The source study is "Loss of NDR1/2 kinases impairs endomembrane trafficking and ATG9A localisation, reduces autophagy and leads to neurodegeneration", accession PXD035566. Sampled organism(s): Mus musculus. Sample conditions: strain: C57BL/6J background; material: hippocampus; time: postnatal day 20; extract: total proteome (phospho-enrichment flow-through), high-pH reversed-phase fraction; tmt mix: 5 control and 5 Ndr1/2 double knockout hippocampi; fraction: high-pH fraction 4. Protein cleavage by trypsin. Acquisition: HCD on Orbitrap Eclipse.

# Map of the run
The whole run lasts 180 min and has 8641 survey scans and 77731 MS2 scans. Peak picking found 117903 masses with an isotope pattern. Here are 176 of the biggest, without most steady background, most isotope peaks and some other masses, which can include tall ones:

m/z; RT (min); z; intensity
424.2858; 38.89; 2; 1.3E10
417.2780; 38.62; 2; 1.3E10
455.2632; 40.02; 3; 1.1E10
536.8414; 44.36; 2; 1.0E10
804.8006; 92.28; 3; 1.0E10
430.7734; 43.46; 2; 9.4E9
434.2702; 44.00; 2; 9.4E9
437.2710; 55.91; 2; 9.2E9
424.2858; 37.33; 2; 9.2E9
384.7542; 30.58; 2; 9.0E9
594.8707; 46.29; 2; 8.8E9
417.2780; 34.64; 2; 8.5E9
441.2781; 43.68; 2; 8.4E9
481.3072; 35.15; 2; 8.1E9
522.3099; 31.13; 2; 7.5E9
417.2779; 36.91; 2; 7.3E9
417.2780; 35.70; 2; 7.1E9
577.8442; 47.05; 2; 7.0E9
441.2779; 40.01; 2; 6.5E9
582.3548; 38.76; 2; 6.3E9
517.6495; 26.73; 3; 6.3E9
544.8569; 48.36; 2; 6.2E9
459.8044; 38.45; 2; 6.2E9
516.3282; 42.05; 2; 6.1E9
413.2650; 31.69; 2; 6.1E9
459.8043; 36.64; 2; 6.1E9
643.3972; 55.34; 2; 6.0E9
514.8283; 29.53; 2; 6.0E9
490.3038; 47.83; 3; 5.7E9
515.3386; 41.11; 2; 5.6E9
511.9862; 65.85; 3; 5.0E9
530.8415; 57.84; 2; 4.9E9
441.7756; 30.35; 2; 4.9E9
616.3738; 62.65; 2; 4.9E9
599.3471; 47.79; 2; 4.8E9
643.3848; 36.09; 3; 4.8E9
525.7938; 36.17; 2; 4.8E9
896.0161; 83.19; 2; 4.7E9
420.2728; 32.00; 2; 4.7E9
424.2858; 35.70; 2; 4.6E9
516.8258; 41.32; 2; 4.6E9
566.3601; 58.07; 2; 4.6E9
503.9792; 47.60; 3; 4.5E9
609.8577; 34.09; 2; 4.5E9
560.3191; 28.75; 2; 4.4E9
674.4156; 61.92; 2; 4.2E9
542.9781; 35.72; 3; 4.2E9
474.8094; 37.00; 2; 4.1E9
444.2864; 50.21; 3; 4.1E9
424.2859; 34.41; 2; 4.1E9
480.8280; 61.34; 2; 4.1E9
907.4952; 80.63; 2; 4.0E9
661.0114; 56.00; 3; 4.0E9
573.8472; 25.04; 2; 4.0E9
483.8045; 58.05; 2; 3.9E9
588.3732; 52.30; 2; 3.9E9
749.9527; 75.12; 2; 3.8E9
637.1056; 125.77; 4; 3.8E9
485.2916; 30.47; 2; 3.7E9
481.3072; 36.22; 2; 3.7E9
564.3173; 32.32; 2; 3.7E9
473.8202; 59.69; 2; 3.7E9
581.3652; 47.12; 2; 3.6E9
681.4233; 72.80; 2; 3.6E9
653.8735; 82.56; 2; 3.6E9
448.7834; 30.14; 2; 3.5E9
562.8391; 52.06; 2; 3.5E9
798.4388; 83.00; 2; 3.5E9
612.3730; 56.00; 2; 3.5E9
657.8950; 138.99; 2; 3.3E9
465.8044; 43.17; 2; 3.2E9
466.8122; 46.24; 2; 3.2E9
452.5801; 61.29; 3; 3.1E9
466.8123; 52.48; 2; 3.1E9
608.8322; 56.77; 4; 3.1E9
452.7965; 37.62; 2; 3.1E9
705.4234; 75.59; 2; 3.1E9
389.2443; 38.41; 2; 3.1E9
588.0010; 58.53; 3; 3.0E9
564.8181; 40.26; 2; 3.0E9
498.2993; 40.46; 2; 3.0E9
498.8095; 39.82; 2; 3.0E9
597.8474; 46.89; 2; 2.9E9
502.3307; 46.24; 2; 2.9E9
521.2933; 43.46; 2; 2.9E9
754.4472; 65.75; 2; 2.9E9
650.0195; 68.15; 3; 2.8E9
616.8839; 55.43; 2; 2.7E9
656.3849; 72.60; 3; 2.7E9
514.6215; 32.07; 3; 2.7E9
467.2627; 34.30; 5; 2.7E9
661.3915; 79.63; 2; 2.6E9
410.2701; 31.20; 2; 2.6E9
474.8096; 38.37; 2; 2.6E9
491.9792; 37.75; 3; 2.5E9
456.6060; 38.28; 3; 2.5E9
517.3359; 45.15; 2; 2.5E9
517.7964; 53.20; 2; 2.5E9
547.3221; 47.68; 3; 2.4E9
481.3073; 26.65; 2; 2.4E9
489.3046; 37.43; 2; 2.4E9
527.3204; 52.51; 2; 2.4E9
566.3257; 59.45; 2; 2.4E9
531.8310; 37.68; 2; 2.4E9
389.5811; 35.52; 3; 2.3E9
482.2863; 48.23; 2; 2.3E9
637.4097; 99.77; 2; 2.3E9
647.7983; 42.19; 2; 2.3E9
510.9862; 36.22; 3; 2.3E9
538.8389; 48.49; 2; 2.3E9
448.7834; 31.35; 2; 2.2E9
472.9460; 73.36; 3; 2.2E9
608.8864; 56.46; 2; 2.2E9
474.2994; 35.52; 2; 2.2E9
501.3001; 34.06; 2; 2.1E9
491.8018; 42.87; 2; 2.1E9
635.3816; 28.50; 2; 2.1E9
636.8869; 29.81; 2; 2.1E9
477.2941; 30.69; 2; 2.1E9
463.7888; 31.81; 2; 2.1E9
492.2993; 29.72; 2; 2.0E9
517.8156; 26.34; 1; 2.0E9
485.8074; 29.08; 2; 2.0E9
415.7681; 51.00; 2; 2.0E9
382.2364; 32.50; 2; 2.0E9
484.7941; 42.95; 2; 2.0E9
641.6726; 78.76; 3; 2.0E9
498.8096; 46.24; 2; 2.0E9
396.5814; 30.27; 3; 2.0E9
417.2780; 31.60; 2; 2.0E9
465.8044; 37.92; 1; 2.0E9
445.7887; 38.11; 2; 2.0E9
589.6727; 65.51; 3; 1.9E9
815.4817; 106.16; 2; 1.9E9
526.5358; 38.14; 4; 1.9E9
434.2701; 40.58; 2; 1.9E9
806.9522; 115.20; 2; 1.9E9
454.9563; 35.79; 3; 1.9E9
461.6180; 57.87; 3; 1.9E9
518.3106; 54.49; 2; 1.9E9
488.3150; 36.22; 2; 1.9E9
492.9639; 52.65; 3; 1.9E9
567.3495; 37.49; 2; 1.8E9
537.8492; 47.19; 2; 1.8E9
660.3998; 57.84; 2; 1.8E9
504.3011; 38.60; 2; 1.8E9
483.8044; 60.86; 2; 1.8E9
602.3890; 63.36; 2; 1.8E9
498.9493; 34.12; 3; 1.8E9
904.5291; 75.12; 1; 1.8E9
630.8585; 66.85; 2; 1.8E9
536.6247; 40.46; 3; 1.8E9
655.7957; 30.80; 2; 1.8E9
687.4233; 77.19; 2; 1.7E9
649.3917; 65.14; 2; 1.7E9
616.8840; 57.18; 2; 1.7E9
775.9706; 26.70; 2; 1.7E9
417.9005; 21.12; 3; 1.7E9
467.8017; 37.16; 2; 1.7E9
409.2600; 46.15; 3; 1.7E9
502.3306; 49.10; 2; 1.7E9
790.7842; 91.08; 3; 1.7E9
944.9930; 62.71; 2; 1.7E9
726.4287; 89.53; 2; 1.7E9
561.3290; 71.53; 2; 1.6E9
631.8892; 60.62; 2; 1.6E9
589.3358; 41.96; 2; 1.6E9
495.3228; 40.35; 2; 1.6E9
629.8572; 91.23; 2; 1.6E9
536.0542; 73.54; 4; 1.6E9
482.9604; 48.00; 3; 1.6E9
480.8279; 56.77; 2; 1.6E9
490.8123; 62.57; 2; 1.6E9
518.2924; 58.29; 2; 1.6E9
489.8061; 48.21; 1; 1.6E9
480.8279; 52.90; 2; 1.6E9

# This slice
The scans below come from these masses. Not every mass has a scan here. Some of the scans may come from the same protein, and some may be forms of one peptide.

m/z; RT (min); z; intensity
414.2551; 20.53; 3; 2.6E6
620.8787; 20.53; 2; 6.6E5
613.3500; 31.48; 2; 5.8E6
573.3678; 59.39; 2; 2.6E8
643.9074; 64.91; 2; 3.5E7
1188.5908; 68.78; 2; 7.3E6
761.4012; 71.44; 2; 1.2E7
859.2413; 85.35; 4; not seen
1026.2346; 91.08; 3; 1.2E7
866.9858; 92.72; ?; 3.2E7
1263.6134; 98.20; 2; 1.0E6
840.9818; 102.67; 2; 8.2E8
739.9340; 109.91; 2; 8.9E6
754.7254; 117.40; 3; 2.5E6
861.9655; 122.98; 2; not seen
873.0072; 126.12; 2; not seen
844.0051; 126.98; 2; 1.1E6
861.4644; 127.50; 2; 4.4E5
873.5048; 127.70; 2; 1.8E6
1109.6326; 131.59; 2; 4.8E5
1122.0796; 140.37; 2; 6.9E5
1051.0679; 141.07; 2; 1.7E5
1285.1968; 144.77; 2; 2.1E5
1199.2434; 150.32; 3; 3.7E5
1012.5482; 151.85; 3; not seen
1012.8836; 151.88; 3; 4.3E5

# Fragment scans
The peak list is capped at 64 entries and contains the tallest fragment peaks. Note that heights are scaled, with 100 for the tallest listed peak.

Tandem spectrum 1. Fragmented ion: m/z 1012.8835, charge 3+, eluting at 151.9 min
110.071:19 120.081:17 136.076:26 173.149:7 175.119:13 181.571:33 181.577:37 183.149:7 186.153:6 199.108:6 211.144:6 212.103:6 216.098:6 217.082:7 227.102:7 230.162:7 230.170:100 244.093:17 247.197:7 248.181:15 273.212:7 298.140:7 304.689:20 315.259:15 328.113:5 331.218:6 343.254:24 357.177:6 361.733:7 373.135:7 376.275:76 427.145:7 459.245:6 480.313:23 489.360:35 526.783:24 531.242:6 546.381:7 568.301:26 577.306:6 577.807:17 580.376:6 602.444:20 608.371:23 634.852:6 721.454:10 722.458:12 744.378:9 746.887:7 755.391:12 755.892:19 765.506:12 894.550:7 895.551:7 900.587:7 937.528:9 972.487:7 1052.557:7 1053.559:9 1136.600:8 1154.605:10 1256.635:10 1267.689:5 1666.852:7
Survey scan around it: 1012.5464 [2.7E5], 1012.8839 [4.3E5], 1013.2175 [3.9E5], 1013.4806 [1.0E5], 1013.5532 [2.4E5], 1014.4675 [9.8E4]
Rank 1: (tmt)-LHQLSEDTLQDYLLNEEYLLK(tmt) with an M+1 precursor (confidence 99%)
Source protein: Kelch repeat and BTB domain-containing protein 3 (Kbtbd3, Q8BHI4)
Peak assignments: imm(H) at 110.071 | imm(Y) at 136.076 | int. QD-CO at 216.098 | int. SE at 217.082 | tag ion at 230.170 | int. QD at 244.093 | b3++ at 304.689 | a1 at 315.259 | b1 at 343.254 | int. LQD at 357.177 | int. NEE at 373.135 | y1 at 376.275 | b2 at 480.313 | y2 at 489.360 | b7++ at 526.783 | b8-H2O++ at 568.301 | b8++ at 577.306 | b8++ 13C at 577.807 | a3 at 580.376 | y3 at 602.444 | b3 at 608.371 | b4 at 721.454 | b4 13C at 722.458 | b11++ at 755.391 | b11++ 13C at 755.892 | y4 at 765.506 | y5 at 894.550 | y5 13C at 895.551 | b6 at 937.528 | b7 at 1052.557 | b7 13C at 1053.559

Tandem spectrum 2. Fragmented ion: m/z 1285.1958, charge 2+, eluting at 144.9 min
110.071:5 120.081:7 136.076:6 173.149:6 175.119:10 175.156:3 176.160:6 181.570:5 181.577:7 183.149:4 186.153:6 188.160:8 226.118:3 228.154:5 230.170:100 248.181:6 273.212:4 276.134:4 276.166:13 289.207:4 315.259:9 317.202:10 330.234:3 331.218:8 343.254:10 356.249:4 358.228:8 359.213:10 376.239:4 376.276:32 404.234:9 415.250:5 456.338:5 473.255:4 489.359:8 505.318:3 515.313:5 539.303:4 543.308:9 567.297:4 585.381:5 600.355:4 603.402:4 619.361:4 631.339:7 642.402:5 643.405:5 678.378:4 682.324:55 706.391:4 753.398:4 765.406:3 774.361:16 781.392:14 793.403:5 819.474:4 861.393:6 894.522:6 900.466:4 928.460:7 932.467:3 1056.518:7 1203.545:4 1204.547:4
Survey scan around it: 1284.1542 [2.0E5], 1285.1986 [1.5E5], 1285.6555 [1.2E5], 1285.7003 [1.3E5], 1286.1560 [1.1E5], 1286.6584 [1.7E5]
Rank 1: (tmt)-ILEGLGPQVELPLYNQPSDTR with an M+1 precursor (confidence 60%)
Source protein: Nuclear receptor corepressor 2 (Ncor2, Q9WU42), if the peptide is right
Peak assignments: imm(Y) at 136.076 | y1 at 175.119 | tag ion at 230.170 | y2 at 276.166 | a1 at 315.259 | b1 at 343.254 | b2 at 456.338 | b3 at 585.381 | b4 at 642.402 | b4 13C at 643.405

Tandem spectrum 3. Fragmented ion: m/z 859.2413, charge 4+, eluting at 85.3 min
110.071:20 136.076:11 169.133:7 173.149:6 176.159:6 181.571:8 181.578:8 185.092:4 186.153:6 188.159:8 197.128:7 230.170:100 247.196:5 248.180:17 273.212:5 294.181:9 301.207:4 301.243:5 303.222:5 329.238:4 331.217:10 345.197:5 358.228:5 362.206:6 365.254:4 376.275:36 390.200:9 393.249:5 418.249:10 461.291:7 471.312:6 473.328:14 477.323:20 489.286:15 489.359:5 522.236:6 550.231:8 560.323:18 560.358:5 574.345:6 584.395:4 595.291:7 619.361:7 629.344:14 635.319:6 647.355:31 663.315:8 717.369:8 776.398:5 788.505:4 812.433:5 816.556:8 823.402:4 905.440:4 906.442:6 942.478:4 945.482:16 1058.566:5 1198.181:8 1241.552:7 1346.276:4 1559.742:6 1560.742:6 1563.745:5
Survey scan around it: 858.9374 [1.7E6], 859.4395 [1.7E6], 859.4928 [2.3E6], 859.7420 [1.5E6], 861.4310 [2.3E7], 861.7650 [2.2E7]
Rank 1: (tmt)-TSAASPPVVPSAEQPRPIVEEELSK(tmt)K(tmt) (confidence 90%)
Source protein: Protein phosphatase inhibitor 2 (Ppp1r2, Q9DCL8)
Peak assignments: tag ion at 230.170 | int. PPV at 294.181 | a1 at 303.222 | b1 at 331.217 | y1 at 376.275 | int. PPVV at 393.249 | b2 at 418.249 | a3 at 461.291 | b3 at 489.286 | b4 at 560.323 | a5 at 619.361 | b5-H2O at 629.344 | b5 at 647.355 | y17++ at 1198.181
Likely also present: (tmt)-C(cam)C(cam)LLEGYDTK(tmt), 2+, precursor 858.94. Ions: y2 at 477.323 | b2 at 550.231 | b3 at 663.315 | b4 at 776.398 | y5 at 812.433 | b5 at 905.440

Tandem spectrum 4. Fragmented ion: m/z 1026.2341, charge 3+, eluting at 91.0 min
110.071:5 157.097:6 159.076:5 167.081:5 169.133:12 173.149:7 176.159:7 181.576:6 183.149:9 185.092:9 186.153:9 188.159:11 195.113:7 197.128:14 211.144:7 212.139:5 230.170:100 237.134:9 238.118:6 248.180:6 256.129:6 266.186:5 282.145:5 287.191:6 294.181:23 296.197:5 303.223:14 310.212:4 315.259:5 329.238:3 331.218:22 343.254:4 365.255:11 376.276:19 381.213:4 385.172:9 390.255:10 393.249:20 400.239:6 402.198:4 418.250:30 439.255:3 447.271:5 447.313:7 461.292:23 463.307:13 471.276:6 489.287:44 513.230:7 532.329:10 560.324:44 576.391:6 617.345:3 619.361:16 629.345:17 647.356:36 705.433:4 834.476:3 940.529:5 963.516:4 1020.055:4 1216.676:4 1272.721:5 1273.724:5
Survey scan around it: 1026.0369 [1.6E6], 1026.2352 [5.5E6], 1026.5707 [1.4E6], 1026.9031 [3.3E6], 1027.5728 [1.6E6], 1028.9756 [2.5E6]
Against scan 3, this peptide measures about 357.26 Da lighter. Shared peaks include scan 3's b1, b2, b3, b4, b5 and y1.
Rank 1: (tmt)-TSAASPPVVPSAEQPRPIVEEELSK(tmt) (confidence 99%)
Source protein: Protein phosphatase inhibitor 2 (Ppp1r2, Q9DCL8)
Peak assignments: int. SP-CO at 157.097 | int. SA at 159.076 | int. SP-H2O at 167.081 | int. PV-CO at 169.133 | int. PI-CO at 183.149 | int. SP at 185.092 | int. PP at 195.113 | int. PV at 197.128 | int. PI at 211.144 | tag ion at 230.170 | int. ASP-H2O at 238.118 | int. ASP at 256.129 | int. SPP at 282.145 | int. PPV at 294.181 | int. PVV at 296.197 | a1 at 303.223 | int. PIV at 310.212 | b1 at 331.218 | y1 at 376.276 | int. SPPV at 381.213 | int. PSAE at 385.172 | a2 at 390.255 | int. PPVV at 393.249 | b2-H2O at 400.239 | b2 at 418.250 | int. PIVE at 439.255 | a3 at 461.292 | y2 at 463.307 | b3-H2O at 471.276 | b3 at 489.287 | int. PSAEQ at 513.230 | a4 at 532.329 | b4 at 560.324 | y3 at 576.391 | a5 at 619.361 | b5-H2O at 629.345 | b5 at 647.356 | y4 at 705.433 | y5 at 834.476 | b8 at 940.529 | y6 at 963.516 | y9 at 1272.721 | y9 13C at 1273.724

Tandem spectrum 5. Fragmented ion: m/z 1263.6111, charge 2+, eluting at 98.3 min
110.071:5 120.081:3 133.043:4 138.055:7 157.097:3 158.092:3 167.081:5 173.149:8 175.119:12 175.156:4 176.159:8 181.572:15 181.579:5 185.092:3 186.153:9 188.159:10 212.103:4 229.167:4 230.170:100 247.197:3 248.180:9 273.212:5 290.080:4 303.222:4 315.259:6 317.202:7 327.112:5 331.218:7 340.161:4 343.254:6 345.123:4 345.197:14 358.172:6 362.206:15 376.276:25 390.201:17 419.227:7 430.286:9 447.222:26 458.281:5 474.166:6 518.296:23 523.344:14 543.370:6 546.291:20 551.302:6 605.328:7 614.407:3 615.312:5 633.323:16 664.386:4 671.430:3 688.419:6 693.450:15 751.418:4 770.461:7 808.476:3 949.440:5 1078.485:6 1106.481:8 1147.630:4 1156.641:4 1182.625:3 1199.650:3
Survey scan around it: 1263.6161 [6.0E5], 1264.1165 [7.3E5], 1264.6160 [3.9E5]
Rank 1: (tmt)-C(cam)GVSPSC(cam)ELC(cam)PNQDGIFK(tmt) (confidence 99%)
Source protein: PHD finger protein 14 (Phf14, Q9D4H9)
Peak assignments: imm(F) at 120.081 | imm(C(cam)) at 133.043 | tag ion at 230.170 | int. PSC(cam)-H2O at 327.112 | int. PNQ at 340.161 | int. PSC(cam) at 345.123 | a1 at 362.206 | y1 at 376.276 | b1 at 390.201 | a2 at 419.227 | b2 at 447.222 | int. PSC(cam)E at 474.166 | a3 at 518.296 | y2 at 523.344 | b3 at 546.291 | a4 at 605.328 | b4-H2O at 615.312 | b4 at 633.323 | y4 at 693.450 | y5 at 808.476 | a8 at 1078.485 | b8 at 1106.481 | y8 at 1147.630

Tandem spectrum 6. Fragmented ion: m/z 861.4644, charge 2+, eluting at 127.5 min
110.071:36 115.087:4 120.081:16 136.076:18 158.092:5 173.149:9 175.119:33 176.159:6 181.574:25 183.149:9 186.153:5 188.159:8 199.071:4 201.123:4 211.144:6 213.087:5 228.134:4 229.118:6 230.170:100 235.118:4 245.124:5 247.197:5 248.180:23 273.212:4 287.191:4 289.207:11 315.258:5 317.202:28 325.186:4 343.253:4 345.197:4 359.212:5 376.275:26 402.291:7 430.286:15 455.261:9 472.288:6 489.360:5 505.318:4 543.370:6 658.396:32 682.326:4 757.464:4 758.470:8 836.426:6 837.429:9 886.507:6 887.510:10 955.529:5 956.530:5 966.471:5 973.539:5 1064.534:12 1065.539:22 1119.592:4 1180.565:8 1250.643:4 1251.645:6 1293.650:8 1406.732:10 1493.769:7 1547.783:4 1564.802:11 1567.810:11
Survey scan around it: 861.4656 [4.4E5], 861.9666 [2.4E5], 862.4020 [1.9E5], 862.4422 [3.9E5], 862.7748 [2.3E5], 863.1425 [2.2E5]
Rank 1: (tmt)-SLLDVESYNPLSR (confidence 99%)
Source protein: Kelch repeat and BTB domain-containing protein 3 (Kbtbd3, Q8BHI4)
Peak assignments: imm(Y) at 136.076 | y1-NH3 at 158.092 | y1 at 175.119 | tag ion at 230.170 | y2-NH3 at 245.124 | a1 at 289.207 | b1 at 317.202 | int. NPL at 325.186 | a2 at 402.291 | b2 at 430.286 | y4-NH3 at 455.261 | y4 at 472.288 | b3 at 543.370 | b4 at 658.396 | b5 at 757.464 | y7 at 836.426 | b6 at 886.507 | b7-H2O at 955.529 | b7-H2O 13C at 956.530 | b7 at 973.539 | y9 at 1064.534 | b9 at 1250.643 | b9 13C at 1251.645

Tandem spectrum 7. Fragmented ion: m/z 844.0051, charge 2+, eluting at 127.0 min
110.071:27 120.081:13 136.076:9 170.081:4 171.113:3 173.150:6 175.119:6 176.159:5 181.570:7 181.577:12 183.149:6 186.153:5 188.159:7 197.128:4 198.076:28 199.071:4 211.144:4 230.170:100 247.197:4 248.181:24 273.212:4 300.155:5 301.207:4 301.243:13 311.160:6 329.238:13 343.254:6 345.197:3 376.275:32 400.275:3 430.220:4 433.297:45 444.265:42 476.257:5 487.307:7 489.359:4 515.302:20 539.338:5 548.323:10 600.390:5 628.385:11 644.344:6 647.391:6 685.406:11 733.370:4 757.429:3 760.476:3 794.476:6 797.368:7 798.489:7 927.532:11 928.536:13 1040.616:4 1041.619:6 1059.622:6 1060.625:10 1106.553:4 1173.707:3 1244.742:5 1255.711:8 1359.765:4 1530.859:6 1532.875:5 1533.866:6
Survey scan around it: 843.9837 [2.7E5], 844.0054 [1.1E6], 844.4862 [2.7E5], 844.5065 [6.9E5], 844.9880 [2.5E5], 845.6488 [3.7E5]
Rank 1: (tmt)-VDAIGLEIVDGK(tmt) (confidence 99%)
Source protein: Laminin subunit alpha-1 (Lama1, P19137)
Peak assignments: tag ion at 230.170 | int. DAI at 300.155 | a1 at 301.243 | b1 at 329.238 | y1 at 376.275 | y2 at 433.297 | b2 at 444.265 | a3 at 487.307 | b3 at 515.302 | y3 at 548.323 | a4 at 600.390 | b4 at 628.385 | y4 at 647.391 | b5 at 685.406 | y5 at 760.476 | b6 at 798.489 | b7 at 927.532 | b7 13C at 928.536 | b8 at 1040.616 | y8-H2O at 1041.619 | y8 at 1059.622

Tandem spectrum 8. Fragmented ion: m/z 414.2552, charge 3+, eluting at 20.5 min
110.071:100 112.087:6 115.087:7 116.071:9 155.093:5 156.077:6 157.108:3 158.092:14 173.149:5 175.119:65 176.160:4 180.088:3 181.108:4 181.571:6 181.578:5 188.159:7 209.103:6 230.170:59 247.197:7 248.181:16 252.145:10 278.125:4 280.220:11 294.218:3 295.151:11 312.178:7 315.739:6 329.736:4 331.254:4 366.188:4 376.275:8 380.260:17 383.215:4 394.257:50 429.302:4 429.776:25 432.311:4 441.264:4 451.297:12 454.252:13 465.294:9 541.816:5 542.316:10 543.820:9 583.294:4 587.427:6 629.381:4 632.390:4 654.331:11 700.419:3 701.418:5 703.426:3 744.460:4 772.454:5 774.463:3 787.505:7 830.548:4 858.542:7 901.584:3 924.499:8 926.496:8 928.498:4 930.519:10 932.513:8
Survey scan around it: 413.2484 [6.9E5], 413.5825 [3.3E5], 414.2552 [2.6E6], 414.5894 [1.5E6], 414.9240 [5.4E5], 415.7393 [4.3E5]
Rank 1: (tmt)-K(tmt)AEAAHR (confidence 99%)
Source protein: Nuclear receptor corepressor 2 (Ncor2, Q9WU42)
Peak assignments: imm(H) at 110.071 | imm(R-NH3) at 112.087 | y1-H2O at 157.108 | y1-NH3 at 158.092 | y1 at 175.119 | int. AH-CO at 181.108 | int. AH at 209.103 | tag ion at 230.170 | b1++ at 294.218 | y2-NH3 at 295.151 | y2 at 312.178 | b2++ at 329.736 | y3-NH3 at 366.188 | y3 at 383.215 | b3++ at 394.257 | b4++ at 429.776 | y4 at 454.252 | b5++ at 465.294 | y5 at 583.294 | b1 at 587.427 | y6 at 654.331 | b3 at 787.505 | a4 at 830.548 | b4 at 858.542

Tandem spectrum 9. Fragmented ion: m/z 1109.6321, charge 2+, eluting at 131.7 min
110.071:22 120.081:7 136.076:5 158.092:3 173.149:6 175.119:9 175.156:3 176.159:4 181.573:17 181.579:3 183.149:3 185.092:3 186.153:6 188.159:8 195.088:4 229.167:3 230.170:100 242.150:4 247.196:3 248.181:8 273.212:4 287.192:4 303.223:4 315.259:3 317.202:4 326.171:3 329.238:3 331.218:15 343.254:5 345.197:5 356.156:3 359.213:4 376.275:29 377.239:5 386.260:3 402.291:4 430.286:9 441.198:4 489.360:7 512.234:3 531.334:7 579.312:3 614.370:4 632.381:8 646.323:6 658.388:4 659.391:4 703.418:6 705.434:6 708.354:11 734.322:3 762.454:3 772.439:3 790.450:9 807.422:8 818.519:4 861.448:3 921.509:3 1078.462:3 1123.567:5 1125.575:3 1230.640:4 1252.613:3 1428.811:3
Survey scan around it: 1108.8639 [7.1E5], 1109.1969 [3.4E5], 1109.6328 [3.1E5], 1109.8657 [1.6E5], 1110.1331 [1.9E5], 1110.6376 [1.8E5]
Rank 1: (tmt)-TVTTASPLDDAVLSELK(tmt) (confidence 99%)
Source protein: ATP synthase peripheral stalk subunit OSCP, mitochondrial (Atp5po, Q9DB20)
Peak assignments: tag ion at 230.170 | a1 at 303.223 | int. PLD at 326.171 | b1 at 331.218 | y1 at 376.275 | a2 at 402.291 | b2 at 430.286 | int. PLDD at 441.198 | y2 at 489.360 | int. PLDDA at 512.234 | b3 at 531.334 | b4-H2O at 614.370 | b4 at 632.381 | b5 at 703.418 | y4 at 705.434 | a6 at 762.454 | b6-H2O at 772.439 | b6 at 790.450 | y5 at 818.519 | b10 at 1230.640 | y11 at 1428.811

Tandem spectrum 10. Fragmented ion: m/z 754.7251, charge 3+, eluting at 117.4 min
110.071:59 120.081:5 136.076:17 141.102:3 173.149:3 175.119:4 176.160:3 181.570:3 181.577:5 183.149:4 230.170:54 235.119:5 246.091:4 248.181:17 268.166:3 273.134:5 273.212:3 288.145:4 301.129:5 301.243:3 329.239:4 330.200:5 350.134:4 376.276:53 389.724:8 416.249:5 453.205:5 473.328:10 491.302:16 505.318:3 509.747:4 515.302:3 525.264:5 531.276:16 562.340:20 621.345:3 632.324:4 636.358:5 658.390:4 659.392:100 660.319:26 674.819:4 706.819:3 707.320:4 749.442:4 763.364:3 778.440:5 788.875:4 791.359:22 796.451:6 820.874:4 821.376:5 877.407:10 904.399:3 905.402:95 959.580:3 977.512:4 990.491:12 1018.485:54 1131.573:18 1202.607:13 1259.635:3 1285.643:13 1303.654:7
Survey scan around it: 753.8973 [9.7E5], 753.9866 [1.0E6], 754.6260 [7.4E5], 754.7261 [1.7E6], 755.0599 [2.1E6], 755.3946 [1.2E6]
Rank 1: (tmt)-WDEMNILATYHPADK(tmt) (confidence 99%)
Source protein: Protein phosphatase inhibitor 2 (Ppp1r2, Q9DCL8)
Peak assignments: imm(H) at 110.071 | imm(Y) at 136.076 | tag ion at 230.170 | int. HP at 235.119 | int. MN at 246.091 | int. YH-CO at 273.134 | int. YH at 301.129 | y4++ at 330.200 | y1 at 376.276 | y5-H2O++ at 389.724 | b1 at 416.249 | y2 at 491.302 | b2 at 531.276 | y3 at 562.340 | a3 at 632.324 | y4 at 659.392 | b3 at 660.319 | a4 at 763.364 | y5-H2O at 778.440 | b4 at 791.359 | y5 at 796.451 | a5 at 877.407 | b5 at 905.402 | a6 at 990.491 | b6 at 1018.485 | b7 at 1131.573 | b8 at 1202.607 | b9-H2O at 1285.643 | b9 at 1303.654

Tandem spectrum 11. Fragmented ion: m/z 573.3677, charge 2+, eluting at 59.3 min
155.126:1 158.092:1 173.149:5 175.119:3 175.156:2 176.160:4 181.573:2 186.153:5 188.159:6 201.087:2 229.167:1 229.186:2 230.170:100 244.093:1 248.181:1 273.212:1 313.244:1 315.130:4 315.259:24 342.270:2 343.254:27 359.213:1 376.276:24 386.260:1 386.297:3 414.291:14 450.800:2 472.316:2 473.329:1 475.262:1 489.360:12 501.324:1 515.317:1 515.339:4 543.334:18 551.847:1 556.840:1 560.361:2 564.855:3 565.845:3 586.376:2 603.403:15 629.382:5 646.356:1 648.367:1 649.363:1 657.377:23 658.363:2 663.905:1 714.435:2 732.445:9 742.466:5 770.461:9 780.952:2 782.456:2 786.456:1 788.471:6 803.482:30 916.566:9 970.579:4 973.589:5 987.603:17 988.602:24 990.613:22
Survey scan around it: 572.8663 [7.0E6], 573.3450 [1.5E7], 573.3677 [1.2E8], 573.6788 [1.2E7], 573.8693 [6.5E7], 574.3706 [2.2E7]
Rank 1: (tmt)-LAEAGVK(tmt) (confidence 45%)
Peak assignments: tag ion at 230.170 | a1 at 315.259 | b1 at 343.254 | y1 at 376.276 | a2 at 386.297 | b2 at 414.291 | a3 at 515.339 | b3 at 543.334 | p-NH3++ at 564.855 | y4-NH3 at 586.376 | y4 at 603.403 | y5-H2O at 714.435 | y5 at 732.445 | a6 at 742.466 | b6 at 770.461 | y6-NH3 at 786.456 | y6 at 803.482

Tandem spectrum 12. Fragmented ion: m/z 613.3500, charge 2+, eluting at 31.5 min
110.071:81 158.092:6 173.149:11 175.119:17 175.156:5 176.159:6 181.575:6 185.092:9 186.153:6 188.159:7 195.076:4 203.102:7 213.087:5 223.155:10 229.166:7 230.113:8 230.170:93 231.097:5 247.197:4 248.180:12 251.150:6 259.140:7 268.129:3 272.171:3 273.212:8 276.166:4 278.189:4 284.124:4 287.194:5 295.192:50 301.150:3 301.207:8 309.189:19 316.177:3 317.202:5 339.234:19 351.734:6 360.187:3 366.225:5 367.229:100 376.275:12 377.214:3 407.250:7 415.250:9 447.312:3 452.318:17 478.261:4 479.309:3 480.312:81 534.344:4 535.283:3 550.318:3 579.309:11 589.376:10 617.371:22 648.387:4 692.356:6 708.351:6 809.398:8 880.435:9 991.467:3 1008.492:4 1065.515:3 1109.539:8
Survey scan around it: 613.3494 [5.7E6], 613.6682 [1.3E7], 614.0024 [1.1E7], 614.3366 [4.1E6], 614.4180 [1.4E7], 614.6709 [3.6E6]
Rank 1: (tmt)-ANYNSAK(tmt) (confidence 90%)
Source protein: Laminin subunit alpha-1 (Lama1, P19137)
Peak assignments: tag ion at 230.170 | a1 at 273.212 | b1 at 301.207 | y1 at 376.275 | b2 at 415.250 | y2 at 447.312 | y3 at 534.344 | a3 at 550.318 | y4 at 648.387 | b4 at 692.356
Likely also present: (tmt)-HIHITQATETTTTR, 3+, precursor 613.67. Ions: y1 at 175.119 | y2 at 276.166 | y3 at 377.214 | y4 at 478.261 | b2 at 480.312 | y5 at 579.309 | b3 at 617.371 | y6 at 708.351 | y7 at 809.398 | y8 at 880.435 | y9 at 1008.492 | y10 at 1109.539

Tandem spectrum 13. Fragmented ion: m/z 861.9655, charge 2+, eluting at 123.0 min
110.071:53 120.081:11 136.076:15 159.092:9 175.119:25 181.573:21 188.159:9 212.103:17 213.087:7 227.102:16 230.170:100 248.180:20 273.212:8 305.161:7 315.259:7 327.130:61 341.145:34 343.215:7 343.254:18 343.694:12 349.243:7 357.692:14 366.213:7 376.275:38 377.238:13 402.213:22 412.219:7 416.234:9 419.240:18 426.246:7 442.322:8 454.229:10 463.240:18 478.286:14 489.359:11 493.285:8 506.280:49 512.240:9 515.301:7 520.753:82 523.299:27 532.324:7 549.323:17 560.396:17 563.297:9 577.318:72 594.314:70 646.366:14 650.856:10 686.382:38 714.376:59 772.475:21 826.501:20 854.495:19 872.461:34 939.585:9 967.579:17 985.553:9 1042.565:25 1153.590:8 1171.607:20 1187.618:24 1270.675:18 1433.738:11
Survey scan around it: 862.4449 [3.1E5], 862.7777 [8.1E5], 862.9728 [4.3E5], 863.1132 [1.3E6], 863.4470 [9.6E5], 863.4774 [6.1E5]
Rank 1: unidentified
A peptide near this m/z would explain some peaks: (tmt)-FEAHPNDLYVEGLPENIPFR, 3+, precursor 862.78. Ions: y1 at 175.119 | y3 at 419.240 | b2 at 506.280 | y4 at 532.324 | b3 at 577.318 | y5 at 646.366 | b4 at 714.376 | y7 at 872.461 | y8 at 985.553 | y9 at 1042.565 | b8 at 1153.590 | y10 at 1171.607 | y11 at 1270.675 | y12 at 1433.738

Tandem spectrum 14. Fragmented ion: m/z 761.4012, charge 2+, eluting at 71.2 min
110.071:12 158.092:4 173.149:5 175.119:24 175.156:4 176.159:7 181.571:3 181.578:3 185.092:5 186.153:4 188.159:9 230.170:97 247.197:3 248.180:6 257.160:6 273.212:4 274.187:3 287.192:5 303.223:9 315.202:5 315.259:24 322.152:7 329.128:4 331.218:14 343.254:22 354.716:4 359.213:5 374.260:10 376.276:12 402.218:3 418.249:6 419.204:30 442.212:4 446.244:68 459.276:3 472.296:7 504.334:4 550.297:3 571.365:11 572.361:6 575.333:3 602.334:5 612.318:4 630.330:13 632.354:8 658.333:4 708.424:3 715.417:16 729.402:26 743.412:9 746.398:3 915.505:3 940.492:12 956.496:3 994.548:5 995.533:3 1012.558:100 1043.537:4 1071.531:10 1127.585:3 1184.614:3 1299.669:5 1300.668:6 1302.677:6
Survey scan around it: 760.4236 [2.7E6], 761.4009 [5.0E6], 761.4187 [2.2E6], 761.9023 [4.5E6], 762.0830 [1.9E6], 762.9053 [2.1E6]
Rank 1: (tmt)-TDPSIM(ox)GGMIVR (confidence 99%)
Source protein: ATP synthase peripheral stalk subunit OSCP, mitochondrial (Atp5po, Q9DB20)
Peak assignments: y1-NH3 at 158.092 | y1 at 175.119 | tag ion at 230.170 | y2-NH3 at 257.160 | y2 at 274.187 | a1 at 303.223 | b1 at 331.218 | a2 at 418.249 | b2 at 446.244 | y5 at 575.333 | a4 at 602.334 | b4-H2O at 612.318 | b4 at 630.330 | y6 at 632.354 | a5 at 715.417 | p-CH4SO++ at 729.402 | b5 at 743.412 | y9-CH4SO at 915.505 | b8-CH4SO at 940.492 | y10-CH4SO at 1012.558 | b9-CH4SO at 1071.531 | y11-CH4SO at 1127.585 | b10-CH4SO at 1184.614

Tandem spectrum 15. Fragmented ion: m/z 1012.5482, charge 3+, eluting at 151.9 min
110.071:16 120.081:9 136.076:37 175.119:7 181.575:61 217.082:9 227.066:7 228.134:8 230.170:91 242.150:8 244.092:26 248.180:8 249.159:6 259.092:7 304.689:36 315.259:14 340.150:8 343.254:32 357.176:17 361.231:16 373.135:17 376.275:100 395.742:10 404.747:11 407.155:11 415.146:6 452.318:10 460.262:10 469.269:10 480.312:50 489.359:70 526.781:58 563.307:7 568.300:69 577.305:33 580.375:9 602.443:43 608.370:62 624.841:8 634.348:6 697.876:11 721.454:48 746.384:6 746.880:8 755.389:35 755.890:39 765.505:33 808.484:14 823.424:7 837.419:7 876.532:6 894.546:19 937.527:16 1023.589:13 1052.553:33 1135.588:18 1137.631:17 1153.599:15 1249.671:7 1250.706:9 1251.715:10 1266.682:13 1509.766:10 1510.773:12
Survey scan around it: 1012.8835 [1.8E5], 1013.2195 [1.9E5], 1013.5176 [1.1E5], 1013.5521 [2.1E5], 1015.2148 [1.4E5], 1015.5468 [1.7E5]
Rank 1: (tmt)-LHQLSEDTLQDYLLNEEYLLK(tmt) (confidence 99%)
Source protein: Kelch repeat and BTB domain-containing protein 3 (Kbtbd3, Q8BHI4)
Peak assignments: imm(H) at 110.071 | imm(Y) at 136.076 | int. SE at 217.082 | int. LN at 228.134 | tag ion at 230.170 | int. QL at 242.150 | int. QD at 244.092 | int. EE at 259.092 | b3++ at 304.689 | a1 at 315.259 | b1 at 343.254 | int. LQD at 357.176 | b4++ at 361.231 | int. NEE at 373.135 | y1 at 376.275 | b5-H2O++ at 395.742 | b5++ at 404.747 | int. QDY at 407.155 | a2 at 452.318 | b6-H2O++ at 460.262 | b6++ at 469.269 | b2 at 480.312 | y2 at 489.359 | b7++ at 526.781 | b8-H2O++ at 568.300 | b8++ at 577.305 | a3 at 580.375 | y3 at 602.443 | b3 at 608.370 | b9-H2O++ at 624.841 | b10++ at 697.876 | b4 at 721.454 | b11-H2O++ at 746.384 | b11-NH3++ at 746.880 | b11++ at 755.389 | b11++ 13C at 755.890 | y4 at 765.505 | b5 at 808.484 | y5-H2O at 876.532 | y5 at 894.546 | b6 at 937.527 | y6 at 1023.589 | b7 at 1052.553 | b8-H2O at 1135.588 | y7 at 1137.631 | b8 at 1153.599 | y8 at 1250.706 | y8 13C at 1251.715 | b9 at 1266.682 | b11 at 1509.766 | b11 13C at 1510.773

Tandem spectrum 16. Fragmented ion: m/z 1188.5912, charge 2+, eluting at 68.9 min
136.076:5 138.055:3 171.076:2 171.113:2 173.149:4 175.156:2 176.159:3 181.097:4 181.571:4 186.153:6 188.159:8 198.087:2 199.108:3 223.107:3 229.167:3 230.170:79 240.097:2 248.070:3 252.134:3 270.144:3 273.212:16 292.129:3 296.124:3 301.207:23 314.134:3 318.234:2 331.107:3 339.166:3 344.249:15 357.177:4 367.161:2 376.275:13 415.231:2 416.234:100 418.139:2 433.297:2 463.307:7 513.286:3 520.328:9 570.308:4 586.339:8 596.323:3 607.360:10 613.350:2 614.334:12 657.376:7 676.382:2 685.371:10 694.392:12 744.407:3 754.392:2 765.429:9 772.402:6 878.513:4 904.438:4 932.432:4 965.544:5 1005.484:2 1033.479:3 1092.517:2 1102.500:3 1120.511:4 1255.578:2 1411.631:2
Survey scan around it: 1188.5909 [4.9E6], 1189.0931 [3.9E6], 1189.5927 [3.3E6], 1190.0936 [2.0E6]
Rank 1: (tmt)-ADPTASC(cam)TSYQSLASSGSK(tmt) (confidence 99%)
Source protein: Rho family-interacting cell polarization regulator 1 (Ripor1, Q68FE6)
Peak assignments: imm(Y) at 136.076 | int. PT-CO at 171.113 | int. PT-H2O at 181.097 | int. PT at 199.108 | tag ion at 230.170 | int. SC(cam) at 248.070 | int. PTA-H2O at 252.134 | int. PTA at 270.144 | a1 at 273.212 | int. YQ at 292.129 | int. DPT-H2O at 296.124 | b1 at 301.207 | int. DPT at 314.134 | int. PTAS at 357.177 | y1 at 376.275 | b2 at 416.234 | y2 at 463.307 | b3 at 513.286 | y3 at 520.328 | a4 at 586.339 | b4-H2O at 596.323 | y4 at 607.360 | b4 at 614.334 | a5 at 657.376 | y5-H2O at 676.382 | b5 at 685.371 | y5 at 694.392 | a6 at 744.407 | b6-H2O at 754.392 | y6 at 765.429 | b6 at 772.402 | y7 at 878.513 | a7 at 904.438 | b7 at 932.432 | y8 at 965.544 | a8 at 1005.484 | b8 at 1033.479 | a9 at 1092.517 | b9-H2O at 1102.500 | b9 at 1120.511 | b11 at 1411.631

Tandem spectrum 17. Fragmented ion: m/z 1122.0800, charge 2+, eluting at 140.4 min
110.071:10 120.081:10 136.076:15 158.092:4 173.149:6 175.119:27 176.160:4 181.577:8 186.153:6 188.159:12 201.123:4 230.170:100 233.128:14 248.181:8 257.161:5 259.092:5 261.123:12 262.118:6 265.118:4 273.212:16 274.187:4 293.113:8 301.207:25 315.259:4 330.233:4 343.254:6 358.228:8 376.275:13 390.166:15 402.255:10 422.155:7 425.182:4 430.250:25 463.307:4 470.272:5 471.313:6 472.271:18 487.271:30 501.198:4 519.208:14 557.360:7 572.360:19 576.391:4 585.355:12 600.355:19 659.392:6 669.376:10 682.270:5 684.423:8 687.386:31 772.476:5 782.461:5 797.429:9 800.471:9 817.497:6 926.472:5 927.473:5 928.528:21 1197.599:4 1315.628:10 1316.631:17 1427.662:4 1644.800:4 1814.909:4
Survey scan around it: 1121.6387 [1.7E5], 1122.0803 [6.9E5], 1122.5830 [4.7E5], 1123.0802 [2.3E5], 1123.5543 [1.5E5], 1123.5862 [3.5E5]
Rank 1: (tmt)-AEGLSLQPYEEYFNVVR (confidence 99%)
Source protein: Laminin subunit alpha-1 (Lama1, P19137)
Peak assignments: imm(F) at 120.081 | imm(Y) at 136.076 | y1-NH3 at 158.092 | y1 at 175.119 | int. LS at 201.123 | tag ion at 230.170 | int. PY-CO at 233.128 | y2-NH3 at 257.161 | int. EE at 259.092 | int. PY at 261.123 | int. FN at 262.118 | int. YE-CO at 265.118 | a1 at 273.212 | y2 at 274.187 | int. YE at 293.113 | b1 at 301.207 | int. PYE at 390.166 | a2 at 402.255 | int. YEE at 422.155 | int. YFN at 425.182 | b2 at 430.250 | y4-NH3 at 470.272 | b3 at 487.271 | int. PYEE at 519.208 | a4 at 572.360 | b4 at 600.355 | a5 at 659.392 | b5-H2O at 669.376 | int. PYEEY at 682.270 | b5 at 687.386 | a6 at 772.476 | b6-H2O at 782.461 | y6 at 797.429 | b6 at 800.471 | y7 at 926.472 | y7 13C at 927.473 | b7 at 928.528 | y10 at 1315.628

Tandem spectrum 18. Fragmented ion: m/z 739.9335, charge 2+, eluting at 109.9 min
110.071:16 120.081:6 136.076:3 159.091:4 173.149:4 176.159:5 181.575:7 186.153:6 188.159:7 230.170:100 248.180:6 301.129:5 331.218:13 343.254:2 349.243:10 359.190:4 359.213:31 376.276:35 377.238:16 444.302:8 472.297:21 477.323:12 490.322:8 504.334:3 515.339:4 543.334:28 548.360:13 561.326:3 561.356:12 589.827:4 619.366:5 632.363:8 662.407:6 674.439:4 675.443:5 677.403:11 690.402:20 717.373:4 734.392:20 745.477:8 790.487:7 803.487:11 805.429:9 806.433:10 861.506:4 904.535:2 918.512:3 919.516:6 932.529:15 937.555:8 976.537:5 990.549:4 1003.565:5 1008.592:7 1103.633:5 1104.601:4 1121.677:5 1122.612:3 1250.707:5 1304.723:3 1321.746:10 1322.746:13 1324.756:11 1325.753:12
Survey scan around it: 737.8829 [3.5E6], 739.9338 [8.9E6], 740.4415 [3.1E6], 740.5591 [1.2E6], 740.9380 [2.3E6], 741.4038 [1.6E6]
Rank 1: (tmt)-FLEDALGQK(tmt) (confidence 99%)
Source protein: Rho family-interacting cell polarization regulator 1 (Ripor1, Q68FE6)
Peak assignments: imm(F) at 120.081 | tag ion at 230.170 | a1 at 349.243 | y1 at 376.276 | b1 at 377.238 | b2 at 490.322 | y2 at 504.334 | y3 at 561.356 | b3 at 619.366 | y4 at 674.439 | b4 at 734.392 | y5 at 745.477 | b5 at 805.429 | b6 at 918.512
Likely also present: (tmt)-ELAFLEATK(tmt), 2+, precursor 740.44. Ions: b2 at 472.297 | y2 at 477.323 | b3 at 543.334 | y3 at 548.360 | y4 at 677.403 | b4 at 690.402 | y5 at 790.487 | b5 at 803.487 | b6 at 932.529 | y6 at 937.555 | b7 at 1003.565 | y7 at 1008.592 | y8 at 1121.677

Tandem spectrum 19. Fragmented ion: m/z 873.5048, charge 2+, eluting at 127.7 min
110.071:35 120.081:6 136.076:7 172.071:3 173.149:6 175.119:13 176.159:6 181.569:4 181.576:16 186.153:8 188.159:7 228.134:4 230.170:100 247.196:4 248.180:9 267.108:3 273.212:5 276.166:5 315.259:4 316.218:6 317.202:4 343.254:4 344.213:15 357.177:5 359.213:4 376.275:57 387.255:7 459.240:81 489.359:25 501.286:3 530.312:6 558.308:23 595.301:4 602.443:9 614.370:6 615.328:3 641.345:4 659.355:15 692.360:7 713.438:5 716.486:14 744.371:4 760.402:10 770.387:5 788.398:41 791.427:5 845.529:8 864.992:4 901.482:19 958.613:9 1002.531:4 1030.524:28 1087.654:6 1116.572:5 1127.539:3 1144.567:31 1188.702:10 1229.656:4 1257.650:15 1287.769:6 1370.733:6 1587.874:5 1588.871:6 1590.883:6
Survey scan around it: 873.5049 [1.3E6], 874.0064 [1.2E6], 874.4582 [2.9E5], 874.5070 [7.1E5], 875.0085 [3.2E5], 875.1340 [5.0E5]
Rank 1: (tmt)-NDVTELENLIK(tmt) (confidence 99%)
Source protein: Swi5-dependent recombination DNA repair protein 1 homolog (Sfr1, Q8BP27)
Peak assignments: int. NL at 228.134 | tag ion at 230.170 | a1 at 316.218 | b1 at 344.213 | int. LEN at 357.177 | y1 at 376.275 | b2 at 459.240 | y2 at 489.359 | a3 at 530.312 | b3 at 558.308 | y3 at 602.443 | b4-H2O at 641.345 | b4 at 659.355 | y4 at 716.486 | a5 at 760.402 | b5-H2O at 770.387 | b5 at 788.398 | y5 at 845.529 | p-NH3++ at 864.992 | b6 at 901.482 | y6 at 958.613 | a7 at 1002.531 | b7 at 1030.524 | y7 at 1087.654 | a8 at 1116.572 | b8-NH3 at 1127.539 | b8 at 1144.567 | y8 at 1188.702 | a9 at 1229.656 | b9 at 1257.650 | y9 at 1287.769 | b10 at 1370.733

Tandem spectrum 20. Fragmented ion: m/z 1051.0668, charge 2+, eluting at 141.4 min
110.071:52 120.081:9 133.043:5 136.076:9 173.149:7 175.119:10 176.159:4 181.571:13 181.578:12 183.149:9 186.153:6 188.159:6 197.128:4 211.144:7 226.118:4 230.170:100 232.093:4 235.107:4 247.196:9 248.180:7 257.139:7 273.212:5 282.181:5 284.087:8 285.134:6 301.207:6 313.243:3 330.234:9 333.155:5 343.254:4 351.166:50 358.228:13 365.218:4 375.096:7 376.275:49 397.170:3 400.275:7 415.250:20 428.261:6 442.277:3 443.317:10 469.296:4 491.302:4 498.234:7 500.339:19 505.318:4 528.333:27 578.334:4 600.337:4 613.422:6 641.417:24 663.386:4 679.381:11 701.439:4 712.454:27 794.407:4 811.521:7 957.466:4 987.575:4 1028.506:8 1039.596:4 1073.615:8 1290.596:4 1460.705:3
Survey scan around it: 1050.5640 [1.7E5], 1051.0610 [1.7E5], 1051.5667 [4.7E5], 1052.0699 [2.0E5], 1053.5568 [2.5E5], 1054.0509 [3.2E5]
Rank 1: (tmt)-QGLLAVFDAYDTSDK(tmt) (confidence 99%)
Source protein: Laminin subunit alpha-1 (Lama1, P19137)
Peak assignments: imm(F) at 120.081 | imm(Y) at 136.076 | tag ion at 230.170 | a1 at 330.234 | b1 at 358.228 | y1 at 376.275 | b2 at 415.250 | y2 at 491.302 | a3 at 500.339 | b3 at 528.333 | y3 at 578.334 | a4 at 613.422 | b4 at 641.417 | y4 at 679.381 | b5 at 712.454 | y5 at 794.407 | b6 at 811.521 | y6 at 957.466 | y7 at 1028.506 | b8 at 1073.615 | y9 at 1290.596 | y11 at 1460.705

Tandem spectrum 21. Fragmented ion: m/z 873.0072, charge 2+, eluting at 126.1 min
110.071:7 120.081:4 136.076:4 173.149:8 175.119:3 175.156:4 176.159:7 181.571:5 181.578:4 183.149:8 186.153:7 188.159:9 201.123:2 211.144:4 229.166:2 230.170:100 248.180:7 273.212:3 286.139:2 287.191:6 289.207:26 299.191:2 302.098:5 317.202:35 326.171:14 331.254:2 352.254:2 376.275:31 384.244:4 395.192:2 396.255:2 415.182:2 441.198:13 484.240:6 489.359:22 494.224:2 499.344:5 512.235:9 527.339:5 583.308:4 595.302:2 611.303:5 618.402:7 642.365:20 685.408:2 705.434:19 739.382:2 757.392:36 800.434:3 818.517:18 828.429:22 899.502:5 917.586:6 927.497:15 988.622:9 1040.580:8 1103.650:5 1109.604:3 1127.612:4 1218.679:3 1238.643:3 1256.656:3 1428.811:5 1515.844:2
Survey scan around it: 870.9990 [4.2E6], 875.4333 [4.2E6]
Relative to scan 9, the neutral mass is about 473.25 Da lighter. Shared peaks include that scan's y1, y2, y4, y5 and y11. Shifted by that mass: scan 9's b6 to 317.202 (b1 here), b10 to 757.392 (b5 here).
Rank 1: (tmt)-SPLDDAVLSELK(tmt) (confidence 99%)
Source protein: ATP synthase peripheral stalk subunit OSCP, mitochondrial (Atp5po, Q9DB20)
Peak assignments: int. PL-CO at 183.149 | int. LS at 201.123 | int. PL at 211.144 | tag ion at 230.170 | int. DAV at 286.139 | a1 at 289.207 | int. DDA at 302.098 | b1 at 317.202 | int. PLD at 326.171 | y1 at 376.275 | int. LDDA at 415.182 | int. PLDD at 441.198 | y2 at 489.359 | a3 at 499.344 | int. PLDDA at 512.235 | b3 at 527.339 | int. PLDDAV at 611.303 | y3 at 618.402 | b4 at 642.365 | y4 at 705.434 | b5-H2O at 739.382 | b5 at 757.392 | a6 at 800.434 | y5 at 818.517 | b6 at 828.429 | a7 at 899.502 | y6 at 917.586 | b7 at 927.497 | y7 at 988.622 | b8 at 1040.580 | y8 at 1103.650 | b9-H2O at 1109.604 | b9 at 1127.612 | y9 at 1218.679 | b10-H2O at 1238.643 | b10 at 1256.656 | y11 at 1428.811

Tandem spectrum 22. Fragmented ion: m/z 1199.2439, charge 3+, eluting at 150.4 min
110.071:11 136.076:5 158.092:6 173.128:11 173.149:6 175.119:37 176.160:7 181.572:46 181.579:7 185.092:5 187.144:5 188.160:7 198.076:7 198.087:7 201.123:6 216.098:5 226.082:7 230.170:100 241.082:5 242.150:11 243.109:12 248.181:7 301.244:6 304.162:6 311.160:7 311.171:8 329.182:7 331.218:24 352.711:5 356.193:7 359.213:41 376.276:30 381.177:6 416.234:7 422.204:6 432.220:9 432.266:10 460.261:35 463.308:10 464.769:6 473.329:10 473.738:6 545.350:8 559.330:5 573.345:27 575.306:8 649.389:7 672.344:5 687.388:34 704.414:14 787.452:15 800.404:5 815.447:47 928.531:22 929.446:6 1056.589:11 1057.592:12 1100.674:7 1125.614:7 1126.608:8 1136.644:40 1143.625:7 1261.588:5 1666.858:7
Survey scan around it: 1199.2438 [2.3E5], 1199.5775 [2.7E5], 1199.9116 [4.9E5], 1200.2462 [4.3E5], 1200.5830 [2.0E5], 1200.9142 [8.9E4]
Rank 1: (tmt)-ETLNQLQSLQNSLEC(cam)AMETTEEQTRQER (confidence 90%)
Source protein: N-terminal EF-hand calcium-binding protein 1 (Necab1, Q8BG18)
Peak assignments: y1-NH3 at 158.092 | int. SL-CO at 173.128 | y1 at 175.119 | int. QS-H2O at 198.087 | int. SL at 201.123 | int. QS at 216.098 | tag ion at 230.170 | int. QL at 242.150 | int. NQ at 243.109 | y2 at 304.162 | int. TLN-H2O at 311.171 | int. TLN at 329.182 | a1 at 331.218 | int. LNQ at 356.193 | b1 at 359.213 | y3 at 432.220 | a2 at 432.266 | b2 at 460.261 | y7++ at 473.738 | a3 at 545.350 | b3 at 573.345 | y5-NH3 at 672.344 | b4 at 687.388 | a5 at 787.452 | y6-NH3 at 800.404 | b5 at 815.447 | b6 at 928.531 | y7-NH3 at 929.446 | b7 at 1056.589 | b7 13C at 1057.592 | b8-H2O at 1125.614 | b8-H2O 13C at 1126.608 | b8 at 1143.625

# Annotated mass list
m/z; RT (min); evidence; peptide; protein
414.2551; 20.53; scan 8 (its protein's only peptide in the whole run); (tmt)-K(tmt)AEAAHR; Ncor2 (rests on one peptide)
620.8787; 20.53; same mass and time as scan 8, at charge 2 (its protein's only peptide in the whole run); (tmt)-K(tmt)AEAAHR; Ncor2 (rests on one peptide)
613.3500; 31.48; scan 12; (tmt)-ANYNSAK(tmt); Lama1
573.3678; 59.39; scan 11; (tmt)-LAEAGVK(tmt) (only a guess); -
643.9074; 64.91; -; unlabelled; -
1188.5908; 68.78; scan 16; (tmt)-ADPTASC(cam)TSYQSLASSGSK(tmt); Ripor1
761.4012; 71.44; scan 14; (tmt)-TDPSIM(ox)GGMIVR; Atp5po
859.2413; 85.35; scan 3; (tmt)-TSAASPPVVPSAEQPRPIVEEELSK(tmt)K(tmt); Ppp1r2
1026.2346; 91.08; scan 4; (tmt)-TSAASPPVVPSAEQPRPIVEEELSK(tmt); Ppp1r2
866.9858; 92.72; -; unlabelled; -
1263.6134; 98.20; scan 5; (tmt)-C(cam)GVSPSC(cam)ELC(cam)PNQDGIFK(tmt); Phf14
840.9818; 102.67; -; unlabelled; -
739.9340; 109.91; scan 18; (tmt)-FLEDALGQK(tmt); Ripor1
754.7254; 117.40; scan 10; (tmt)-WDEMNILATYHPADK(tmt); Ppp1r2
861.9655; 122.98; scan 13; unlabelled; -
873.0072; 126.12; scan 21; (tmt)-SPLDDAVLSELK(tmt); Atp5po
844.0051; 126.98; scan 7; (tmt)-VDAIGLEIVDGK(tmt); Lama1
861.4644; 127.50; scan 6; (tmt)-SLLDVESYNPLSR; Kbtbd3
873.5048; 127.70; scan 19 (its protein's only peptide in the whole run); (tmt)-NDVTELENLIK(tmt); Sfr1 (rests on one peptide)
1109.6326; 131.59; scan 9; (tmt)-TVTTASPLDDAVLSELK(tmt); Atp5po
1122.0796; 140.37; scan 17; (tmt)-AEGLSLQPYEEYFNVVR; Lama1
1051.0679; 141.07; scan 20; (tmt)-QGLLAVFDAYDTSDK(tmt); Lama1
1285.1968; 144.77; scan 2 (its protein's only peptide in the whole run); (tmt)-ILEGLGPQVELPLYNQPSDTR with an M+1 precursor (uncertain); Ncor2, if the peptide is right (rests on one peptide)
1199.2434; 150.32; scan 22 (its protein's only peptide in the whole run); (tmt)-ETLNQLQSLQNSLEC(cam)AMETTEEQTRQER; Necab1 (rests on one peptide)
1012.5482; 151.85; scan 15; (tmt)-LHQLSEDTLQDYLLNEEYLLK(tmt); Kbtbd3
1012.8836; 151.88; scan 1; (tmt)-LHQLSEDTLQDYLLNEEYLLK(tmt) with an M+1 precursor; Kbtbd3

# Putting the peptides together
- Scans 1, 6 and 15: 2 peptides of Kelch repeat and BTB domain-containing protein 3 (Kbtbd3, Q8BHI4). These scans cover residues 239-259 and 416-428 of its 607 residues.
- Scans 3, 4 and 10: 3 peptides of Protein phosphatase inhibitor 2 (Ppp1r2, Q9DCL8). These scans cover residues 19-44 and 48-62 of its 206 residues.
- Scans 7, 12, 17 and 20: 4 peptides of Laminin subunit alpha-1 (Lama1, P19137). These scans cover residues 630-646, 680-686, 2405-2419 and 2945-2956 of its 3083 residues.
- Scans 9, 14 and 21: 3 peptides of ATP synthase peripheral stalk subunit OSCP, mitochondrial (Atp5po, Q9DB20). These scans cover residues 142-158 and 177-188 of its 213 residues.
- Scans 16 and 18: 2 peptides of Rho family-interacting cell polarization regulator 1 (Ripor1, Q68FE6). These scans cover residues 721-739 and 1019-1027 of its 1223 residues.